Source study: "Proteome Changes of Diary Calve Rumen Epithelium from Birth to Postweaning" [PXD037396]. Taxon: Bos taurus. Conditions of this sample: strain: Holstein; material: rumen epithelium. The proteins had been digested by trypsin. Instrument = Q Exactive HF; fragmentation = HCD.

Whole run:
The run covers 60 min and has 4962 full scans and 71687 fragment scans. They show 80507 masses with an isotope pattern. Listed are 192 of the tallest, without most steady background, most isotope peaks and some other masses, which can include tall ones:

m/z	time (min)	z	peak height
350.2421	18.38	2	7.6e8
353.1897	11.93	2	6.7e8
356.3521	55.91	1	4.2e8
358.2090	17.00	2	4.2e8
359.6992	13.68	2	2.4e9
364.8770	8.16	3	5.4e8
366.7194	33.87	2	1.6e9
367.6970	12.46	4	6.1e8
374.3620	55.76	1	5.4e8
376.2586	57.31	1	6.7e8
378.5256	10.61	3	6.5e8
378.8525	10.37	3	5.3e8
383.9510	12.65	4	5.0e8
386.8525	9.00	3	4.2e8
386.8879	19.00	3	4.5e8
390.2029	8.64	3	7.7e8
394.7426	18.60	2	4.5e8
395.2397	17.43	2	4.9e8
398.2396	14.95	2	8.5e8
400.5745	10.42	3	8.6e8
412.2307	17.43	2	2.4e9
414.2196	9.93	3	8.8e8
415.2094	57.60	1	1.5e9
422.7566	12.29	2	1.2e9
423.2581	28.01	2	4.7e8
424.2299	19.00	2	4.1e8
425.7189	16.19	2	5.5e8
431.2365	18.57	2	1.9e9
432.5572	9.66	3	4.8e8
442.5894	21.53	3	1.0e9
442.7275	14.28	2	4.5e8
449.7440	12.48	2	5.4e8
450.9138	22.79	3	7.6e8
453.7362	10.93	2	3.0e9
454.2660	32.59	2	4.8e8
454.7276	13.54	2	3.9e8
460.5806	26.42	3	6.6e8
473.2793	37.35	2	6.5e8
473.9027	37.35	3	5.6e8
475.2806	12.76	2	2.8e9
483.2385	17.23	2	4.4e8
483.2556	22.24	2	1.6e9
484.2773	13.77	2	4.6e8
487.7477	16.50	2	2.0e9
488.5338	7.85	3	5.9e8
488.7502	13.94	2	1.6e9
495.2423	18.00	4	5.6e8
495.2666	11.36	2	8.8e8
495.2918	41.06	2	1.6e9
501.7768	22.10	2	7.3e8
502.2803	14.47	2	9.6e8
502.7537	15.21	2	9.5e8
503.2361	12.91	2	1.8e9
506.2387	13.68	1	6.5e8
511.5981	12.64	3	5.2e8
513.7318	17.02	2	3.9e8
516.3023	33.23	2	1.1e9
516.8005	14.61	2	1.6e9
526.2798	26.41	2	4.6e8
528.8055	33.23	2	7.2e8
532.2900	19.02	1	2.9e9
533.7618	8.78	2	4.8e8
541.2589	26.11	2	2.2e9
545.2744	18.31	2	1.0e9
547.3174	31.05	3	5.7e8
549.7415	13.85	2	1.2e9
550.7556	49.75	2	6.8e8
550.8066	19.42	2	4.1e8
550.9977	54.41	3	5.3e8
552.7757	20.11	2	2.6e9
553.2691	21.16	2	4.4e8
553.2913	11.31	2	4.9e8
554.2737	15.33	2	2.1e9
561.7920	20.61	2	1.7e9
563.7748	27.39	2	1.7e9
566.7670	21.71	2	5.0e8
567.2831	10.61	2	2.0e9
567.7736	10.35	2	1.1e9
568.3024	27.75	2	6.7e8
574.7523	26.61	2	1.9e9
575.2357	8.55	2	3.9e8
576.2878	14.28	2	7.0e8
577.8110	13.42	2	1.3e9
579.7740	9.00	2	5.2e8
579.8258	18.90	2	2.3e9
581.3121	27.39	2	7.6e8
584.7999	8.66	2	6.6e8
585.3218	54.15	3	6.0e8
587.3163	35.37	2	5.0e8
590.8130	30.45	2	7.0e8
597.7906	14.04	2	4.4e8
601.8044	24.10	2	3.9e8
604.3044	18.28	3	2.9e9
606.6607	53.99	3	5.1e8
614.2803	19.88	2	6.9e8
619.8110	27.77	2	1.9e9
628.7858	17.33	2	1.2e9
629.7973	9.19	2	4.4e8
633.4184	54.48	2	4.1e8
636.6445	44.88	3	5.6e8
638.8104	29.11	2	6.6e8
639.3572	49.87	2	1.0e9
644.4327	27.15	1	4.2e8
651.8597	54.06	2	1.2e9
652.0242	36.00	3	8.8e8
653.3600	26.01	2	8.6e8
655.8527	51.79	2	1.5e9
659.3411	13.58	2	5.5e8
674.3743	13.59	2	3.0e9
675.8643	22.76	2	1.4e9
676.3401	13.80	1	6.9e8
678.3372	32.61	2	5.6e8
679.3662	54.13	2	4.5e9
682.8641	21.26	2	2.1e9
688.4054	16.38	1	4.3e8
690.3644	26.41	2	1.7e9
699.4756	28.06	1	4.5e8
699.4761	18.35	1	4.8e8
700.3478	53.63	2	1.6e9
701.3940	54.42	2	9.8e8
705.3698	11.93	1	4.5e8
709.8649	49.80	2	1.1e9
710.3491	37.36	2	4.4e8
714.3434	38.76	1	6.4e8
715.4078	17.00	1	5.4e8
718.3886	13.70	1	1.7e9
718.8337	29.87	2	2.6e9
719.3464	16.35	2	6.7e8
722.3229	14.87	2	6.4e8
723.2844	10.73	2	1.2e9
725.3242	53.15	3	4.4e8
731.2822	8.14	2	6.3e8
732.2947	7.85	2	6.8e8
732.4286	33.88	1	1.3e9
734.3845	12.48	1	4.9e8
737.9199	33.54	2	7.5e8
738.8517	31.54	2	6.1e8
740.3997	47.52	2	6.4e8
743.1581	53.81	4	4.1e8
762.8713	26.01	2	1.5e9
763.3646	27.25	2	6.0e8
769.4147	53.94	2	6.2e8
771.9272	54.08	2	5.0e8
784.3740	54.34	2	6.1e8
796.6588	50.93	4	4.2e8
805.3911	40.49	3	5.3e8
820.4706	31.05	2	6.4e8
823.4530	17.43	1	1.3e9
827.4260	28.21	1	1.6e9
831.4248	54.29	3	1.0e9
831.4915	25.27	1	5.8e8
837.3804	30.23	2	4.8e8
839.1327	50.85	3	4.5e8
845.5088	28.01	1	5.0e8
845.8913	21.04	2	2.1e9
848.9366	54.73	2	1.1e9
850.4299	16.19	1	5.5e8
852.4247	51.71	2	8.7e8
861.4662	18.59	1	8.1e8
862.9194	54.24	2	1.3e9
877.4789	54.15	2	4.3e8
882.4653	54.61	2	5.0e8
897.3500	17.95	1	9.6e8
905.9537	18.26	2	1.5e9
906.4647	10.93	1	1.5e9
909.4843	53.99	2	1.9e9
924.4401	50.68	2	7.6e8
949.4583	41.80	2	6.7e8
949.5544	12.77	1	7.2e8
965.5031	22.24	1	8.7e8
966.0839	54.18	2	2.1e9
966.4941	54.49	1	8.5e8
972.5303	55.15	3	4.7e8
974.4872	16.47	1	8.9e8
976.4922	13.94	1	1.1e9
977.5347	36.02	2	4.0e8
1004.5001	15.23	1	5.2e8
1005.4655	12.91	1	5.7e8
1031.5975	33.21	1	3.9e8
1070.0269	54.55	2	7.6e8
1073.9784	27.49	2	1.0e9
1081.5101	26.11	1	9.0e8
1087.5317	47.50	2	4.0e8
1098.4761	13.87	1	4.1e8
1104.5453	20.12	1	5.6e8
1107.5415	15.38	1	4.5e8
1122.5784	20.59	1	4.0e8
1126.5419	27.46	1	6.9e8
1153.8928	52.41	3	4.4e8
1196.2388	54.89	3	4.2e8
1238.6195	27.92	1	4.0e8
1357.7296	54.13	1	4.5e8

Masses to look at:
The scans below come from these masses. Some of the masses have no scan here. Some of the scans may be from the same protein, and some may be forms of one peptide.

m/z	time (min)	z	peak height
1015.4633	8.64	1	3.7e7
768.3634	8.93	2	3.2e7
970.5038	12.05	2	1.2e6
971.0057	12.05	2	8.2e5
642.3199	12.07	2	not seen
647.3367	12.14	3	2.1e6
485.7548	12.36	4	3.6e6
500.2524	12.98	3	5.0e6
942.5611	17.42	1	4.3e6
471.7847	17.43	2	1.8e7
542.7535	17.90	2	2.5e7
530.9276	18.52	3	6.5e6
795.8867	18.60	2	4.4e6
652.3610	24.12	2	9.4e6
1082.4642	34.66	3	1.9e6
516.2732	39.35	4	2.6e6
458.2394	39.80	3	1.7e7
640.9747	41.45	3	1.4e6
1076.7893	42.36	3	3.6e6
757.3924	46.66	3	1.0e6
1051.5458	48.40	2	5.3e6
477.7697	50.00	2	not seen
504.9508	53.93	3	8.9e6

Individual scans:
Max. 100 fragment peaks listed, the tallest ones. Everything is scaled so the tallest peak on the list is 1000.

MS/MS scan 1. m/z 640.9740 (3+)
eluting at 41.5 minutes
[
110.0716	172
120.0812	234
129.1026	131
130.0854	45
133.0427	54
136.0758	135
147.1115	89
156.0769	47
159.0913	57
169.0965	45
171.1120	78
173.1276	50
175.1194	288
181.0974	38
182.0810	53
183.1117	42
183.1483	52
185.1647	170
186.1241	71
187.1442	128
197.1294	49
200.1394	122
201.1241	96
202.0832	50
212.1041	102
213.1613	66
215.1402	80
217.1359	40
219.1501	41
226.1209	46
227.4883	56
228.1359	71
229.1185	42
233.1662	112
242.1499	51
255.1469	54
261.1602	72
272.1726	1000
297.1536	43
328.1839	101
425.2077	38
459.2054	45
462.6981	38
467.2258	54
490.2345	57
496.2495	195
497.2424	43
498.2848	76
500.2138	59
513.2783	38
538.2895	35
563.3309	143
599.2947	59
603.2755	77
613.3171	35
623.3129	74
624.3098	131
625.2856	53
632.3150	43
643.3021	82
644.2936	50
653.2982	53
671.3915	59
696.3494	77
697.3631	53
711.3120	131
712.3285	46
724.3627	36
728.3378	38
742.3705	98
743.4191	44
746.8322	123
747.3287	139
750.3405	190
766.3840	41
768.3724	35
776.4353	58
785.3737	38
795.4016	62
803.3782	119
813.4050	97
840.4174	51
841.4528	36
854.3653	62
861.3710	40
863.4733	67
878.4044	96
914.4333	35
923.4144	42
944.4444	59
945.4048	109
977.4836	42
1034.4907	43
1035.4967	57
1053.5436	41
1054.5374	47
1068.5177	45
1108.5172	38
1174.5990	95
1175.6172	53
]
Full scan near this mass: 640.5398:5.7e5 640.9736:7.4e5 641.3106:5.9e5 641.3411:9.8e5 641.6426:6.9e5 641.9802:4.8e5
Fragment matches: 175.1194 y1; 272.1726 y2; 603.2755 y5; 750.3405 y6; 878.4044 y7; 977.4836 y8; 1108.5172 y9; 171.1120 b2; 242.1499 b3; 643.3021 b7; 742.3705 b8; 813.4050 b9; 944.4444 b10; 255.1469 y2-NH3; 861.3710 y7-NH3; 497.2424 b6-H2O; 625.2856 b7-H2O; 724.3627 b8-H2O; 795.4016 b9-H2O; 120.0812 imm. F
Match: IGADGTQVAMVQFTDDPR 0.99
Likely interfering peptide: LGGSHFEGC[Carbamidomethyl]ISNVFIQR, 3+, precursor 640.98. Ions: 228.1359 b3; 563.3309 y4; 599.2947 b6; 728.3378 b7; 863.4733 y7

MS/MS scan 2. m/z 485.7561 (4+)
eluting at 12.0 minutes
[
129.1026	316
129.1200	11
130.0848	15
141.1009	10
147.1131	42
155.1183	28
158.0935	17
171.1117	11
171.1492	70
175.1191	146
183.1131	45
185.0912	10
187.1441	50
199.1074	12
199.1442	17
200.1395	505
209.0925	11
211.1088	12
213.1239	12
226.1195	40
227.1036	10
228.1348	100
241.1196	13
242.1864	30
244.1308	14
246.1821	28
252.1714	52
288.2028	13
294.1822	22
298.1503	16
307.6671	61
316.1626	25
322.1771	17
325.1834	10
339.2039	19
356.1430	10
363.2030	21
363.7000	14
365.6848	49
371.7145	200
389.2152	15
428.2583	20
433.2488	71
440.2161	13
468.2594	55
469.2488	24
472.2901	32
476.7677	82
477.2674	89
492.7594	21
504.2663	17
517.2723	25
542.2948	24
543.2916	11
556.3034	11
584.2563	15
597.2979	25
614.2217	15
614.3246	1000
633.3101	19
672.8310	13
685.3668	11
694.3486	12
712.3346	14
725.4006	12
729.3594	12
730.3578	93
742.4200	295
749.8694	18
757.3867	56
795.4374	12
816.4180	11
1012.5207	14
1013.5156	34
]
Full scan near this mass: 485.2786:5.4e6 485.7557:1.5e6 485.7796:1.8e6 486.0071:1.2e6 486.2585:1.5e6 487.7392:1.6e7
Fragment matches: 147.1131 y1; 246.1821 y2; 504.2663 y4; 633.3101 y5; 730.3578 y6; 365.6848 y6++; 1013.5156 y9; 749.8694 y14++; 199.1442 b2; 556.3034 b6; 129.1026 y1-H2O; 130.0848 y1-NH3; 213.1239 b4-NH3++; 171.1492 a2; 356.1430 internal PEE; 584.2563 internal PEEEV
Match: VVDKGGENKPSVPEEEVK 0.99

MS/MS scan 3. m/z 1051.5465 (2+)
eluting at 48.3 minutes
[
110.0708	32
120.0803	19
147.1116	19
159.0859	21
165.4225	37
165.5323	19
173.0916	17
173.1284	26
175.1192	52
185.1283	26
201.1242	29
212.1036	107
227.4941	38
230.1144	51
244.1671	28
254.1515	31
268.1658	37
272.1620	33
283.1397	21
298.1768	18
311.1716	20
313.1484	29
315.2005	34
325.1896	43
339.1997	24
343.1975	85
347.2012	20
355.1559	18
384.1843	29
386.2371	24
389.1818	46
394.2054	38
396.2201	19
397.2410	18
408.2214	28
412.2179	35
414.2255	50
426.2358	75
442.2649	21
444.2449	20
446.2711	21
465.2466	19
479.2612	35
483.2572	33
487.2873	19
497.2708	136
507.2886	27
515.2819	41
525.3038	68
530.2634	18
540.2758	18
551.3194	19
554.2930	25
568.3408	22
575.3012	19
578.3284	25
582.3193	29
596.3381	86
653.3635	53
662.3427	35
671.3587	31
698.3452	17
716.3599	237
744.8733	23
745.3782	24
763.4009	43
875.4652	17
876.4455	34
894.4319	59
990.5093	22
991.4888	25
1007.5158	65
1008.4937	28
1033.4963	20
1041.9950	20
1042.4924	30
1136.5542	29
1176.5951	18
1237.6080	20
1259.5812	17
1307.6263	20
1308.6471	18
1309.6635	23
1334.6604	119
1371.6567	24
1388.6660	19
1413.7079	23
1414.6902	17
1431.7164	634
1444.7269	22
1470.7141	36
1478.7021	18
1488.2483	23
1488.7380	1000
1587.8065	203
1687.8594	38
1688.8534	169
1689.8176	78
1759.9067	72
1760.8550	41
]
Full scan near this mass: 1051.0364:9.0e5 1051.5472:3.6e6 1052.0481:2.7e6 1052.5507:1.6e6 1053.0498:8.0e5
Fragment matches: 175.1192 y1; 347.2012 y3; 446.2711 y4; 662.3427 y6; 763.4009 y7; 894.4319 y8; 1007.5158 y9; 1136.5542 y10; 1237.6080 y11; 1334.6604 y12; 1431.7164 y13; 716.3599 y13++; 1488.7380 y14; 744.8733 y14++; 1587.8065 y15; 1688.8534 y16; 1759.9067 y17; 230.1144 b3; 343.1975 b4; 515.2819 b6; 745.3782 y7-H2O; 1413.7079 y13-H2O; 1414.6902 y13-NH3; 1470.7141 y14-H2O; 212.1036 b3-H2O; 325.1896 b4-H2O; 396.2201 b5-H2O; 497.2708 b6-H2O; 596.3381 b7-H2O; 653.3635 b8-H2O; 315.2005 a4; 487.2873 a6; 173.0916 internal AT; 173.1284 internal TV-CO; 185.1283 internal AL; 201.1242 internal TV; 254.1515 internal VGP; 272.1620 internal SAL
Match: ASALATVGPPTELMTSEVTAR 0.99

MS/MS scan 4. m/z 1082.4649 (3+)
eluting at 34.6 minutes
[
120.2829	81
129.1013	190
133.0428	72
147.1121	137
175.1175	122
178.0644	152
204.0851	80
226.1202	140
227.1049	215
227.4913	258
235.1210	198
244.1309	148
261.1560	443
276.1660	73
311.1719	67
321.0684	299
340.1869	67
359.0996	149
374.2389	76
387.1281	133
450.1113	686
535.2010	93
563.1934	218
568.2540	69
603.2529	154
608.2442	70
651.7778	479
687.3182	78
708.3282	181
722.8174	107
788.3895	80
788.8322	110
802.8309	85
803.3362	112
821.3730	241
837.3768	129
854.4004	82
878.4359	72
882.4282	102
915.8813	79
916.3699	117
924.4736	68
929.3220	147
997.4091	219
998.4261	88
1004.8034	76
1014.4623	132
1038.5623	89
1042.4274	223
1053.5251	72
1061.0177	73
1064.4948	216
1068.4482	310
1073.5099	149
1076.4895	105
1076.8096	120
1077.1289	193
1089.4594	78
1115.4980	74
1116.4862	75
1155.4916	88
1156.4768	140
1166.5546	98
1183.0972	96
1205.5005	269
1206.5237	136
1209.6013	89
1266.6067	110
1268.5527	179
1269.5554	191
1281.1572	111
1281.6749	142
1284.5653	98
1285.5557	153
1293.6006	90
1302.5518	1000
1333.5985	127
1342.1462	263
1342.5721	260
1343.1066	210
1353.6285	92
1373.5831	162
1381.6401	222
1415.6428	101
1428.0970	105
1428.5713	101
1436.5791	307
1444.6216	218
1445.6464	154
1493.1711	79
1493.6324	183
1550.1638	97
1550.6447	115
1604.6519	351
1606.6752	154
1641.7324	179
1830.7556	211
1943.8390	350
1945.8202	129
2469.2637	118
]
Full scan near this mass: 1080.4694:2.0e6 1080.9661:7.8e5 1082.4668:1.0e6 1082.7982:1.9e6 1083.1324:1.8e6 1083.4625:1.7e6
Fragment matches: 147.1121 y1; 261.1560 y2; 374.2389 y3; 837.3768 y7; 997.4091 y8; 1068.4482 y9; 1205.5005 y10; 603.2529 y10++; 1302.5518 y11; 651.7778 y11++; 1415.6428 y12; 708.3282 y12++; 1641.7324 y14; 821.3730 y14++; 321.0684 b2; 450.1113 b3; 563.1934 b4; 1115.4980 b9; 1373.5831 b11; 1444.6216 b12; 722.8174 b12++; 1604.6519 b13; 802.8309 b13++; 1830.7556 b15; 915.8813 b15++; 1943.8390 b16; 1089.4594 b18++; 1436.5791 b24++; 1550.1638 b26++; 129.1013 y1-H2O; 244.1309 y2-NH3; 1284.5653 y11-H2O; 1285.5557 y11-NH3; 1333.5985 y23-NH3++; 1116.4862 b19-NH3++; 133.0428 a1; 535.2010 a4; 1076.8096 p-NH3+++; 227.1049 internal PE; 235.1210 internal PH; 340.1869 internal ELP; 803.3362 b13++ isotope
Match: C[Carbamidomethyl]C[Carbamidomethyl]ELPALRDEEAC[Carbamidomethyl]PELPHAC[Carbamidomethyl]SC[Carbamidomethyl]SEINK 0.99

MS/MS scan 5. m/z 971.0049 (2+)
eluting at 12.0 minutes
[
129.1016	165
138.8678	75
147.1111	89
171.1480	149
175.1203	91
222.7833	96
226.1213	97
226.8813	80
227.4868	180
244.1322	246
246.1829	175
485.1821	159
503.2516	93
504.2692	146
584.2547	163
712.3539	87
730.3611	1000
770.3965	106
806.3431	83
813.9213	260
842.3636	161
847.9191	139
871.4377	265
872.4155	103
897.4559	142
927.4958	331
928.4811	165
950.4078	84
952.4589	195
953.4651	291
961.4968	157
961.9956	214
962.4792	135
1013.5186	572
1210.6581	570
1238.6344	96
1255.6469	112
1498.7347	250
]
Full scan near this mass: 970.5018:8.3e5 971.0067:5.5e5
Fragment matches: 147.1111 y1; 246.1829 y2; 504.2692 y4; 730.3611 y6; 1013.5186 y9; 1255.6469 y11; 1498.7347 y14; 813.9213 y15++; 871.4377 y16++; 927.4958 b9; 1210.6581 b12; 847.9191 b16++; 897.4559 b17++; 129.1016 y1-H2O; 712.3539 y6-H2O; 1238.6344 y11-NH3; 171.1480 a2; 961.4968 p-H2O++; 961.9956 p-NH3++; 244.1322 internal DK; 584.2547 internal PEEEV
Match: VVDKGGENKPSVPEEEVK as its M+1 isotope 0.99

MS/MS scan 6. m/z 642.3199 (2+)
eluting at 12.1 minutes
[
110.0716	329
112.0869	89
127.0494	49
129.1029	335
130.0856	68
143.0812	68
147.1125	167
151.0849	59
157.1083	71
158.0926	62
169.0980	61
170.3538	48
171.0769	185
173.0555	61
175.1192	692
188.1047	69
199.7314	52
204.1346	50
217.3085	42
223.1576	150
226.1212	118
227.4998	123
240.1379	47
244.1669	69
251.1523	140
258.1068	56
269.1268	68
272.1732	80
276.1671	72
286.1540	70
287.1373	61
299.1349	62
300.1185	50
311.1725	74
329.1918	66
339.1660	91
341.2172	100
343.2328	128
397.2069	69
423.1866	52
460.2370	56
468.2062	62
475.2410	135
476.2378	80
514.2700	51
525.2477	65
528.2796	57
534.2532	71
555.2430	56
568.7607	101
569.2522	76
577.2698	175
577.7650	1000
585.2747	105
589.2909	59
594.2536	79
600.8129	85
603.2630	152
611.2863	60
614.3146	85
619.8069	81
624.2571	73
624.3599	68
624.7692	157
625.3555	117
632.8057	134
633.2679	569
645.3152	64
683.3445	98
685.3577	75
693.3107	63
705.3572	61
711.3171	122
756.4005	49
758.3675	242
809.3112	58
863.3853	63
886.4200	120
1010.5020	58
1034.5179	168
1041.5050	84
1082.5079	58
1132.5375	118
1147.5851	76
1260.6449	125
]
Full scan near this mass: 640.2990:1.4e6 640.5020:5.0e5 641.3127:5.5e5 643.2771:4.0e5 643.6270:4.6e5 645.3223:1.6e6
Fragment matches: no assignments
Match: none found

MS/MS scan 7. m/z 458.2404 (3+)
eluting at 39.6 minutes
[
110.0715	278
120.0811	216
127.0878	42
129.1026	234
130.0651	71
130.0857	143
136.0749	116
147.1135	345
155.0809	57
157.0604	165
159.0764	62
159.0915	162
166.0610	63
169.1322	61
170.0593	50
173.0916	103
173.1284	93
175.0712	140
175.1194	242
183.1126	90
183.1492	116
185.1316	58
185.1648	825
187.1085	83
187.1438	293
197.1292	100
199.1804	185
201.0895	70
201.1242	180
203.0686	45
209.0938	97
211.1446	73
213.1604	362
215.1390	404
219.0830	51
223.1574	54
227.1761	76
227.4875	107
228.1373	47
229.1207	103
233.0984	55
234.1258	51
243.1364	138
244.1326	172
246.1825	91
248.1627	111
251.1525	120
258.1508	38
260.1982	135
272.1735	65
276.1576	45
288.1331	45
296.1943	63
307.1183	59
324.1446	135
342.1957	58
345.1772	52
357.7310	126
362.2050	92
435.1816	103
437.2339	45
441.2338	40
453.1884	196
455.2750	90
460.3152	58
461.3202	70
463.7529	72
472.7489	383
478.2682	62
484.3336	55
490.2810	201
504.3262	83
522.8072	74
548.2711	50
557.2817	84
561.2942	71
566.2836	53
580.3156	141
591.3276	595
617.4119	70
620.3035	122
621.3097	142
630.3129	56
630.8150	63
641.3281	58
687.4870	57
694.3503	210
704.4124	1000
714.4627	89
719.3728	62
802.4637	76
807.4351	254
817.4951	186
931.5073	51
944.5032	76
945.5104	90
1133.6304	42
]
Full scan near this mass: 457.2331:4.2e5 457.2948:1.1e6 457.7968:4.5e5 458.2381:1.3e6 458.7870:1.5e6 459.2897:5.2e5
Fragment matches: 147.1135 y1; 248.1627 y2; 362.2050 y3; 580.3156 y5; 694.3503 y6; 807.4351 y7; 944.5032 y8; 472.7489 y8++; 630.3129 y10++; 243.1364 b2; 129.1026 y1-H2O; 130.0857 y1-NH3; 345.1772 y3-NH3; 173.0916 y3-NH3++; 463.7529 y8-H2O++; 557.2817 y9-NH3++; 621.3097 y10-H2O++; 548.2711 b4-H2O; 215.1390 a2; 435.1816 internal EWH-H2O; 437.2339 internal WHL; 453.1884 internal EWH; 110.0715 imm. H; 120.0811 imm. F; 159.0915 imm. W; 630.8150 y10++ isotope; 945.5104 y8 isotope
Match: IEWHLNAFNTK 0.99
Likely interfering peptide: VLLTMIAR, 2+, precursor 458.79. Ions: 175.1194 y1; 213.1604 b2; 490.2810 y4; 591.3276 y5; 704.4124 y6; 817.4951 y7

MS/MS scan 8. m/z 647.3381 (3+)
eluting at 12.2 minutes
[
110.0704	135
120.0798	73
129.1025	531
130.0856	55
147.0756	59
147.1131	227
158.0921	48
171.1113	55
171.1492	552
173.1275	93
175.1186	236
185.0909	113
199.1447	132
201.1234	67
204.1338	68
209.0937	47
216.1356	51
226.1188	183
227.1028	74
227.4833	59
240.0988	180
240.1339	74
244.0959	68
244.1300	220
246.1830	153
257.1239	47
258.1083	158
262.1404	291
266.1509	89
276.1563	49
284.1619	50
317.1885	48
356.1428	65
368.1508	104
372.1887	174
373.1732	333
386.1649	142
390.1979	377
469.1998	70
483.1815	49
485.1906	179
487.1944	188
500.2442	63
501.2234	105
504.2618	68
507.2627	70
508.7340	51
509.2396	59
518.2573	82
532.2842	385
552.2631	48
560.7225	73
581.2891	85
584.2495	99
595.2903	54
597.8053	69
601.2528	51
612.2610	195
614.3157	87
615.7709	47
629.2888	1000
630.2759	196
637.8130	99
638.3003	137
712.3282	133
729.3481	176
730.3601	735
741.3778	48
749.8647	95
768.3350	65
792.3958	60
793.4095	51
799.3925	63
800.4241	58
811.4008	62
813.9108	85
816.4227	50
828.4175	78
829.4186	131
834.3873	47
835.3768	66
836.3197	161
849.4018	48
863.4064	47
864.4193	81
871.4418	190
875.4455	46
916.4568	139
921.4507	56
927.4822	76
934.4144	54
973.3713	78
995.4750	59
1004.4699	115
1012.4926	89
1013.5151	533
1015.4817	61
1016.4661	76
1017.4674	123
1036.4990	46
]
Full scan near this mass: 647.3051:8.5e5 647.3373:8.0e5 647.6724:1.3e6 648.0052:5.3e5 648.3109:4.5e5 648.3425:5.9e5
Same neutral mass as scan 2, in a different charge state and at about the same time. Recurring here: scan 2's b2, y1, y2, y4, y6, y9 and y14++.
Fragment matches: 147.1131 y1; 246.1830 y2; 504.2618 y4; 730.3601 y6; 829.4186 y7; 916.4568 y8; 1013.5151 y9; 507.2627 y9++; 749.8647 y14++; 813.9108 y15++; 871.4418 y16++; 581.2891 y16+++; 614.3157 y17+++; 199.1447 b2; 799.3925 b8; 927.4822 b9; 129.1025 y1-H2O; 130.0856 y1-NH3; 171.1492 a2; 266.1509 internal PSV-H2O; 284.1619 internal PSV; 356.1428 internal PEE; 372.1887 internal ENK
Match: VVDKGGENKPSVPEEEVK 0.99

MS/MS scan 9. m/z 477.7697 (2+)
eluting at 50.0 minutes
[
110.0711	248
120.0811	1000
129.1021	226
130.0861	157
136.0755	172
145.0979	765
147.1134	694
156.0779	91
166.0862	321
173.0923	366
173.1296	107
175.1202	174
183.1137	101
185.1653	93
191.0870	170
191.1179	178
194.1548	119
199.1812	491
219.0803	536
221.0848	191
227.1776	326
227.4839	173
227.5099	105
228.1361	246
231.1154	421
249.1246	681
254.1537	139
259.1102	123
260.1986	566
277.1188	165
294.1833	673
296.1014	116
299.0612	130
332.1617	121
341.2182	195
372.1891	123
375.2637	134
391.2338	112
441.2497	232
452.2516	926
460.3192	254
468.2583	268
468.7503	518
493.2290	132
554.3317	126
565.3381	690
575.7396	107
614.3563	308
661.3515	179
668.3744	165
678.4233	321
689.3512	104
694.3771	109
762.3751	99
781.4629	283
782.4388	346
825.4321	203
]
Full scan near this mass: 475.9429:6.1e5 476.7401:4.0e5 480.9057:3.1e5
Fragment matches: 147.1134 y1; 294.1833 y2; 452.2516 y4; 565.3381 y5; 678.4233 y6; 277.1188 b2; 661.3515 b6; 129.1021 y1-H2O; 130.0861 y1-NH3; 259.1102 b2-H2O; 372.1891 b3-H2O; 249.1246 a2; 120.0811 imm. F
Match: EFLLSAFK 0.99

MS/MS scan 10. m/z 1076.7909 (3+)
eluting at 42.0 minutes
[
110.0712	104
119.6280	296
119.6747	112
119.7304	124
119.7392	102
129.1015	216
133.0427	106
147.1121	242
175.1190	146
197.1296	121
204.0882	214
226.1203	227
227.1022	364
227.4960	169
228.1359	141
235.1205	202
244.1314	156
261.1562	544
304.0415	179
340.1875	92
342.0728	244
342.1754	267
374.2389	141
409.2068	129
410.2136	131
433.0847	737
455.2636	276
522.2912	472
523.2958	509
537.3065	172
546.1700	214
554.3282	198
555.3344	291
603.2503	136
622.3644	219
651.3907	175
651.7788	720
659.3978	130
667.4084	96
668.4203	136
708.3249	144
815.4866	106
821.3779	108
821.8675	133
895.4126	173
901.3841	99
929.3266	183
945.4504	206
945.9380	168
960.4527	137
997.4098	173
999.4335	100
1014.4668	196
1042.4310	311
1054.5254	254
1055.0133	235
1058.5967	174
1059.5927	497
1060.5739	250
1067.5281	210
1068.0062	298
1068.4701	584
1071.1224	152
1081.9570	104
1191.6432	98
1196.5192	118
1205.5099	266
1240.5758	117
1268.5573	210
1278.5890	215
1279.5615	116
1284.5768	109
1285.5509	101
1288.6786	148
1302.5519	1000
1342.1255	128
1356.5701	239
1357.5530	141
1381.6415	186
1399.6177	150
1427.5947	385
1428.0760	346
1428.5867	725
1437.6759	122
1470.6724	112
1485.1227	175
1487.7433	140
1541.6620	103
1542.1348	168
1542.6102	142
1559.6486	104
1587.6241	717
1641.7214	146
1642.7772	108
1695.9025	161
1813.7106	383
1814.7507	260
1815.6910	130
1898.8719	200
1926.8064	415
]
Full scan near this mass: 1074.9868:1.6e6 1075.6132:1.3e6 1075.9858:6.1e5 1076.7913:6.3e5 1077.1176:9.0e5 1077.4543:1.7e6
Compared with scan 4, this peptide measures about 17.02 Da lighter. Shared peaks include that scan's y8, y10, y10++, y11, y11++, y12++, y14 and y14++. Shifted by that mass: scan 4's b2 to 304.0415, b3 to 433.0847, b4 to 546.1700, b11 to 1356.5701, b12 to 1427.5947.
Fragment matches: 147.1121 y1; 261.1562 y2; 374.2389 y3; 997.4098 y8; 1205.5099 y10; 603.2503 y10++; 1302.5519 y11; 651.7788 y11++; 708.3249 y12++; 1641.7214 y14; 821.3779 y14++; 901.3841 y15++; 1342.1255 y23++; 304.0415 b2; 433.0847 b3; 546.1700 b4; 1356.5701 b11; 1427.5947 b12; 1587.6241 b13; 1813.7106 b15; 1926.8064 b16; 1428.0760 b24++; 129.1015 y1-H2O; 244.1314 y2-NH3; 1285.5509 y11-NH3; 1284.5768 y22-H2O++; 1071.1224 p-NH3+++; 340.1875 internal ELP; 110.0712 imm. H; 133.0427 imm. C(cam); 1428.5867 b24++ isotope
Match: C[Pyro-carbamidomethyl]C[Carbamidomethyl]ELPALRDEEAC[Carbamidomethyl]PELPHAC[Carbamidomethyl]SC[Carbamidomethyl]SEINK 0.90

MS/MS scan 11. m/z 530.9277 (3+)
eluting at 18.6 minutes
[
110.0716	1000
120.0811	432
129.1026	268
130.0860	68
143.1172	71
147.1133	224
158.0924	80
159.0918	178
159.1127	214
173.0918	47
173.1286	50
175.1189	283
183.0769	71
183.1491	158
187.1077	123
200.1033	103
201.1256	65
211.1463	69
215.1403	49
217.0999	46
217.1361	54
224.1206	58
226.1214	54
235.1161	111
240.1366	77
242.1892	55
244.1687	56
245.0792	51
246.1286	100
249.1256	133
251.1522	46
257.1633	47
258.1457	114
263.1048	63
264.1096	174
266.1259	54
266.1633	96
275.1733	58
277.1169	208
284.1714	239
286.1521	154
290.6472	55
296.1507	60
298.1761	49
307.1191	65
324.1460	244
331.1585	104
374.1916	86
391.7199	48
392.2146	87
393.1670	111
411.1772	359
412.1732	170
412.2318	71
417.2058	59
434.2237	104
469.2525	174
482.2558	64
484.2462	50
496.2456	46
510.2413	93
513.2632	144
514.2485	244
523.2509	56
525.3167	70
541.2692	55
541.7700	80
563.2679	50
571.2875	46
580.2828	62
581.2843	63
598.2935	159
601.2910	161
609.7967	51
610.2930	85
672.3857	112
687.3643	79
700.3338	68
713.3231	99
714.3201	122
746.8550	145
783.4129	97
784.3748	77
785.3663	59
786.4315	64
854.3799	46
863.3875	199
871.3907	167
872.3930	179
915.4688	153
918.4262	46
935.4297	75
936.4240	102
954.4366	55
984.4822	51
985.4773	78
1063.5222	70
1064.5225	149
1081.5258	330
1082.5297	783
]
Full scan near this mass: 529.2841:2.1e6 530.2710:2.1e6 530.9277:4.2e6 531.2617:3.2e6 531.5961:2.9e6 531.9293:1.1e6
Fragment matches: 147.1133 y1; 284.1714 y2; 412.2318 y3; 469.2525 y4; 598.2935 y5; 713.3231 y6; 871.3907 y8; 984.4822 y9; 1081.5258 y10; 541.2692 y10++; 609.7967 y11++; 187.1077 b2; 510.2413 b4; 129.1026 y1-H2O; 130.0860 y1-NH3; 266.1633 y2-H2O; 580.2828 y5-H2O; 290.6472 y5-H2O++; 1063.5222 y10-H2O; 601.2910 y11-NH3++; 714.3201 b13-NH3++; 159.1127 a2; 298.1761 internal PLS; 393.1670 internal SWH-H2O; 411.1772 internal SWH; 110.0716 imm. H; 159.0918 imm. W; 872.3930 y8 isotope
Match: VSWHPLSADEGQHK 0.99

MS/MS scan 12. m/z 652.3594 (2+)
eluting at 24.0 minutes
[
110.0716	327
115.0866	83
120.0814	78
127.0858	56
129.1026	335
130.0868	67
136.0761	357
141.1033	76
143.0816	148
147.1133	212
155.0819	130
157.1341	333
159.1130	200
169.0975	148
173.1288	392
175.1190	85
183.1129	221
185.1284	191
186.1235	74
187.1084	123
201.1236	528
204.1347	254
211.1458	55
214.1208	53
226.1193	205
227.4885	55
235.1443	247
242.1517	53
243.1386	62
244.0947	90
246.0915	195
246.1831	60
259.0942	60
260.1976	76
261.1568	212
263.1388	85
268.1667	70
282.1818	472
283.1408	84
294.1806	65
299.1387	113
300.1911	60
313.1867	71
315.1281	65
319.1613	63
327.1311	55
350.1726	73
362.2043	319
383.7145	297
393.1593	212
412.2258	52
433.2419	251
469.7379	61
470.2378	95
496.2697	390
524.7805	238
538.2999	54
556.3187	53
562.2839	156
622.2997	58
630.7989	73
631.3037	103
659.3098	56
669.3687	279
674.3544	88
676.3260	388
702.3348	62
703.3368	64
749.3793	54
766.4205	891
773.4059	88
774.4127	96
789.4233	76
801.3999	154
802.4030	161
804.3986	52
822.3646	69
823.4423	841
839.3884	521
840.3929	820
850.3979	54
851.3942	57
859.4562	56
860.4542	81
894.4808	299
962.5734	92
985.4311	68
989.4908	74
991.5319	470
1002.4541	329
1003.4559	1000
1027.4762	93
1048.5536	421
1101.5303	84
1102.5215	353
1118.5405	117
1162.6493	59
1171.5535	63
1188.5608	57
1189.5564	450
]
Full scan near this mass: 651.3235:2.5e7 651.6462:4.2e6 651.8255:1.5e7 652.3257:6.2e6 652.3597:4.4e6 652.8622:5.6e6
Fragment matches: 175.1190 y1; 556.3187 y6; 669.3687 y7; 766.4205 y8; 383.7145 y8++; 823.4423 y9; 412.2258 y9++; 894.4808 y10; 991.5319 y11; 496.2697 y11++; 1048.5536 y12; 524.7805 y12++; 143.0816 b2; 313.1867 b4; 538.2999 b7; 115.0866 a2; 226.1193 internal GPA; 242.1517 internal ALG; 268.1667 internal LGP; 283.1408 internal GPAG
Match: AALGPAGPP[Oxidation]GGPGLR 0.60; else AALGPAGPPGGP[Oxidation]GLR 0.15
The peaks do not settle the modification site.

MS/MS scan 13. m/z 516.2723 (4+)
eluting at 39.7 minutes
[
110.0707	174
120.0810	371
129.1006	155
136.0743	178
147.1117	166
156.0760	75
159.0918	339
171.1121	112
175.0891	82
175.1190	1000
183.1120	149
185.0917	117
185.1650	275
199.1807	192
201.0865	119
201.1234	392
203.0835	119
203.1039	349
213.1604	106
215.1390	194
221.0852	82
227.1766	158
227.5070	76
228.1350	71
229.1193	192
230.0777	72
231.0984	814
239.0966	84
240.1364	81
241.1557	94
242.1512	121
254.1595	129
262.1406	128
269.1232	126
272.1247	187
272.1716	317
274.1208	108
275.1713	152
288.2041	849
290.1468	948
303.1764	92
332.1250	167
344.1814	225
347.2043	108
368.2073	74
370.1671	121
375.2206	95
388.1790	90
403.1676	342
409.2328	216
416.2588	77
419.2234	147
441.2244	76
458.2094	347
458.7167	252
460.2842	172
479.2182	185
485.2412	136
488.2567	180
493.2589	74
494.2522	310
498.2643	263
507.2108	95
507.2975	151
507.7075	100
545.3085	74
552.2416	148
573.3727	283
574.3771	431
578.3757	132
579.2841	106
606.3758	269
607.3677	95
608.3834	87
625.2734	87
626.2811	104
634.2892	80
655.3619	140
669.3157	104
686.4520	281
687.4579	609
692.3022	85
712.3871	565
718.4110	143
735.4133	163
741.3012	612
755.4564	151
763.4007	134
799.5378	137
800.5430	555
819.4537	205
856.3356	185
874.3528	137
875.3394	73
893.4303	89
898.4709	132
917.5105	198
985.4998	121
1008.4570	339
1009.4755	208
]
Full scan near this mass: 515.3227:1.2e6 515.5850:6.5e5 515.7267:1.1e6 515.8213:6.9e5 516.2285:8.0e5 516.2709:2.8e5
Fragment matches: 175.1190 y1; 272.1716 y2; 409.2328 y3; 655.3619 y5; 712.3871 y6; 898.4709 y7; 985.4998 y8; 493.2589 y8++; 507.2975 b5; 254.1595 b5++; 606.3758 b6; 441.2244 y7-NH3++; 578.3757 a6; 110.0707 imm. H; 120.0810 imm. F; 159.0918 imm. W
Match: VPRPGVLDNESWGFVHPR 0.99
Likely interfering peptide: TEIIILATR, 2+, precursor 515.32. Ions: 231.0984 b2; 344.1814 b3; 347.2043 y3; 460.2842 y4; 573.3727 y5; 686.4520 y6; 799.5378 y7

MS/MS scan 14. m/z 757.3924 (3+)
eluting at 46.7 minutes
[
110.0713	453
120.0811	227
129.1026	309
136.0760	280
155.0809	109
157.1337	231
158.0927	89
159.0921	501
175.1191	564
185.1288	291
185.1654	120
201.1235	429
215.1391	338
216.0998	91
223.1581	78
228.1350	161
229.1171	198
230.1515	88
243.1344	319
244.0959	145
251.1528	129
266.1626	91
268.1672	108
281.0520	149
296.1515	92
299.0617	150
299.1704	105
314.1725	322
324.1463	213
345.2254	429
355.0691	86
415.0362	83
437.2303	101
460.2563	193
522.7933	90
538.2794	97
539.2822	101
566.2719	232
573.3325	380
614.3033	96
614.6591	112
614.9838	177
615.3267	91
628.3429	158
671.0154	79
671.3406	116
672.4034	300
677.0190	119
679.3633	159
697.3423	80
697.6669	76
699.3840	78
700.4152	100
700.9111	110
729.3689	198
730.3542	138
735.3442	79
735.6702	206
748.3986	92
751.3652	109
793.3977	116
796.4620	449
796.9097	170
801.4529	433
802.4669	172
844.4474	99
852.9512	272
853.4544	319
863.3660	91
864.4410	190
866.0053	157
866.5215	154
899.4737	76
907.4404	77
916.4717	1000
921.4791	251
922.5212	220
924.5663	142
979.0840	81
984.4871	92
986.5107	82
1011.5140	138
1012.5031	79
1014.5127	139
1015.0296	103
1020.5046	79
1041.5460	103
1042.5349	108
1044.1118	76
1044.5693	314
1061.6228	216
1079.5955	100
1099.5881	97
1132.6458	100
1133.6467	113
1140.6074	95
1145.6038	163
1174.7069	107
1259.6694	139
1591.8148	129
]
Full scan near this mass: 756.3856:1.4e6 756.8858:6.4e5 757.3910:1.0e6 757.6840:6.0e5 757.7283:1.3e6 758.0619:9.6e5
Relative to scan 7, this peptide measures about 897.46 Da heavier. The peaks in common include scan 7's b2. Moved by the same mass, divided by the ion's charge: that scan's y1 to 1044.5693 (y9 here), y2 to 1145.6038 (y10 here), y3 to 1259.6694 (y11 here), y6 to 1591.8148 (y14 here), y8++ to 921.4791 (y16++ here).
Fragment matches: 175.1191 y1; 345.2254 y3; 460.2563 y4; 573.3325 y5; 672.4034 y6; 801.4529 y7; 916.4717 y8; 1044.5693 y9; 522.7933 y9++; 1145.6038 y10; 1259.6694 y11; 1591.8148 y14; 852.9512 y15++; 921.4791 y16++; 614.6591 y16+++; 1014.5127 y17++; 243.1344 b2; 566.2719 b4; 679.3633 b5; 793.3977 b6; 864.4410 b7; 1011.5140 b8; 158.0927 y1-NH3; 844.4474 y15-NH3++; 215.1391 a2; 538.2794 a4; 201.1235 internal EV-CO; 216.0998 internal NT; 223.1581 internal HL-CO; 228.1350 internal LN; 229.1171 internal EV; 230.1515 internal TK; 251.1528 internal HL; 296.1515 internal WH-CO; 299.1704 internal LNA; 324.1463 internal WH; 437.2303 internal WHL; 110.0713 imm. H; 120.0811 imm. F; 159.0921 imm. W; 853.4544 y15++ isotope
Match: IEWHLNAFNTKDEVIDAVR 0.99

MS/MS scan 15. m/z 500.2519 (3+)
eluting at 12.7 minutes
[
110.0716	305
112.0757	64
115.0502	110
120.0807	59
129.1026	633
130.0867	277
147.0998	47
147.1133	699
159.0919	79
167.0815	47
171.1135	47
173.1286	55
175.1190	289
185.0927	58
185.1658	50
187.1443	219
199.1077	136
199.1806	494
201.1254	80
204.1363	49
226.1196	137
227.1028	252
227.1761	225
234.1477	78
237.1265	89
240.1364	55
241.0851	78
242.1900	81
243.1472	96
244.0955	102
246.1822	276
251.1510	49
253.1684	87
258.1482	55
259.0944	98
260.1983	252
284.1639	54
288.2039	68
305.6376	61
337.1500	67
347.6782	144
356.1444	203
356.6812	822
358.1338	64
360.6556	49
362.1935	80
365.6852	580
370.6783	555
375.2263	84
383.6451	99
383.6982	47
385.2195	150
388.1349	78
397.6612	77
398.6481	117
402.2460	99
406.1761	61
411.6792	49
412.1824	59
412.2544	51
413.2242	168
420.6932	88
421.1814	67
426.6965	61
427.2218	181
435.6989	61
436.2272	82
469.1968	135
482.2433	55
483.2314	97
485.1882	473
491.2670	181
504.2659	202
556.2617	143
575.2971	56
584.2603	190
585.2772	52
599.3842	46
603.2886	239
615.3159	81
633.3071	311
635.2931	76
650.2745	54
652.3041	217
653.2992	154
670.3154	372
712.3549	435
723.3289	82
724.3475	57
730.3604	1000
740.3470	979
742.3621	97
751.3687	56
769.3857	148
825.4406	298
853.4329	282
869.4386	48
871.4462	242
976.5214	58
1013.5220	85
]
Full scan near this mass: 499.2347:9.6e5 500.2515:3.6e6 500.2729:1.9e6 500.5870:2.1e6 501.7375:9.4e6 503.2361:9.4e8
Relative to scan 8, this peptide measures about 441.26 Da lighter. Recurring here: scan 8's y1, y2, y4, y6 and y9. Moved by the same mass: that scan's b8 to 358.1338 (b4 here).
Fragment matches: 147.1133 y1; 246.1822 y2; 375.2263 y3; 504.2659 y4; 633.3071 y5; 730.3604 y6; 365.6852 y6++; 1013.5220 y9; 115.0502 b2; 244.0955 b3; 358.1338 b4; 670.3154 b7; 769.3857 b8; 129.1026 y1-H2O; 130.0867 y1-NH3; 712.3549 y6-H2O; 356.6812 y6-H2O++; 469.1968 b5-NH3; 652.3041 b7-H2O; 653.2992 b7-NH3; 751.3687 b8-H2O; 356.1444 internal PEE; 388.1349 internal EEE; 412.2544 internal KPSV; 485.1882 internal PEEE; 584.2603 internal PEEEV
Match: GGENKPSVPEEEVK 0.99

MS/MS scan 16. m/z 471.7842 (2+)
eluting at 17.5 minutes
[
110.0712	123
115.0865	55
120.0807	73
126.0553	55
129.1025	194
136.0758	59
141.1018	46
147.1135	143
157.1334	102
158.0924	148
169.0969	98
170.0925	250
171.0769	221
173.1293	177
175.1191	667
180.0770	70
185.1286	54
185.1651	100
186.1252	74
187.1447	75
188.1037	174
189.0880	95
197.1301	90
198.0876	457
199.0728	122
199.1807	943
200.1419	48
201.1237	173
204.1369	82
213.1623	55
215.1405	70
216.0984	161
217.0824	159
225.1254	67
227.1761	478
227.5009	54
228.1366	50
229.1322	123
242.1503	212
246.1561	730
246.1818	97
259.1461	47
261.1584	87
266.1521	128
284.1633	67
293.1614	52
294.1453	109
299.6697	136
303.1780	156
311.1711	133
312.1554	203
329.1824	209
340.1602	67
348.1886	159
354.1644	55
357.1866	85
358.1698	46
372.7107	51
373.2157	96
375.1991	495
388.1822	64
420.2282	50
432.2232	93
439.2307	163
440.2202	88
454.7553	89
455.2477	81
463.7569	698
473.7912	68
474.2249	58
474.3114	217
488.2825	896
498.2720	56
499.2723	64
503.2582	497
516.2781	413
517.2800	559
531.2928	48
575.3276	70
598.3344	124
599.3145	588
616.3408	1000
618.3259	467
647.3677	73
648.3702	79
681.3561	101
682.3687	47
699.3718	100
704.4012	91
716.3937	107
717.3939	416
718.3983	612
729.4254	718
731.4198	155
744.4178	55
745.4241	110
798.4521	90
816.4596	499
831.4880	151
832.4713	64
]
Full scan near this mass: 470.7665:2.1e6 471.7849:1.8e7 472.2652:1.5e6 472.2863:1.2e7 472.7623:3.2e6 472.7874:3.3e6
Fragment matches: 147.1135 y1; 204.1369 y2; 261.1584 y3; 348.1886 y4; 516.2781 y6; 716.3937 y8; 227.1761 b2; 129.1025 y1-H2O; 186.1252 y2-H2O; 498.2720 y6-H2O; 599.3145 y7-H2O; 699.3718 y8-NH3; 199.1807 a2
Match: LLVTPASGGK 0.99

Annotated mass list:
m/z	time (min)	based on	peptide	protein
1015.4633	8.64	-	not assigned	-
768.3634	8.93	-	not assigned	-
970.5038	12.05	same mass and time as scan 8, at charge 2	VVDKGGENKPSVPEEEVK	COL14A1
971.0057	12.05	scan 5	VVDKGGENKPSVPEEEVK as its M+1 isotope	COL14A1
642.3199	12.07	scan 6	not assigned	-
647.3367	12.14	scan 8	VVDKGGENKPSVPEEEVK	COL14A1
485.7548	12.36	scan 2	VVDKGGENKPSVPEEEVK	COL14A1
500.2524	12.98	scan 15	GGENKPSVPEEEVK	COL14A1
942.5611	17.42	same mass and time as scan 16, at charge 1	LLVTPASGGK	COL14A1
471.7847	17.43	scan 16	LLVTPASGGK	COL14A1
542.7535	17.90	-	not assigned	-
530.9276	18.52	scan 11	VSWHPLSADEGQHK	COL14A1
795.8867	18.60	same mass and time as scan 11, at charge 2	VSWHPLSADEGQHK	COL14A1
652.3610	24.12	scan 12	AALGPAGPP[Oxidation]GGPGLR (uncertain)	COL14A1, if the peptide is right
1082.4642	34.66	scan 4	C[Carbamidomethyl]C[Carbamidomethyl]ELPALRDEEAC[Carbamidomethyl]PELPHAC[Carbamidomethyl]SC[Carbamidomethyl]SEINK	COL14A1
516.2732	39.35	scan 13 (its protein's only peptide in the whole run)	VPRPGVLDNESWGFVHPR	RETREG3 (rests on one peptide)
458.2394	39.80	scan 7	IEWHLNAFNTK	COL14A1
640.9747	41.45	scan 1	IGADGTQVAMVQFTDDPR	COL14A1
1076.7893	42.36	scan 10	C[Pyro-carbamidomethyl]C[Carbamidomethyl]ELPALRDEEAC[Carbamidomethyl]PELPHAC[Carbamidomethyl]SC[Carbamidomethyl]SEINK	COL14A1
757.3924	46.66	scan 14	IEWHLNAFNTKDEVIDAVR	COL14A1
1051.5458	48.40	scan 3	ASALATVGPPTELMTSEVTAR	COL14A1
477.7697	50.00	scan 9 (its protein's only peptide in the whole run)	EFLLSAFK	COL6A5 (rests on one peptide)
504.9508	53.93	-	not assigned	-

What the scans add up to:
- Scans 1, 2, 3, 4, 5, 7, 8, 10, 11, 14, 15 and 16: 9 peptides of Collagen alpha-1(XIV) chain (COL14A1, E1BA17). These scans cover residues 69-78, 139-156, 216-234, 355-375, 650-663, 1074-1091 and 1441-1467 of its 1789 residues. Scan 12 may belong here too.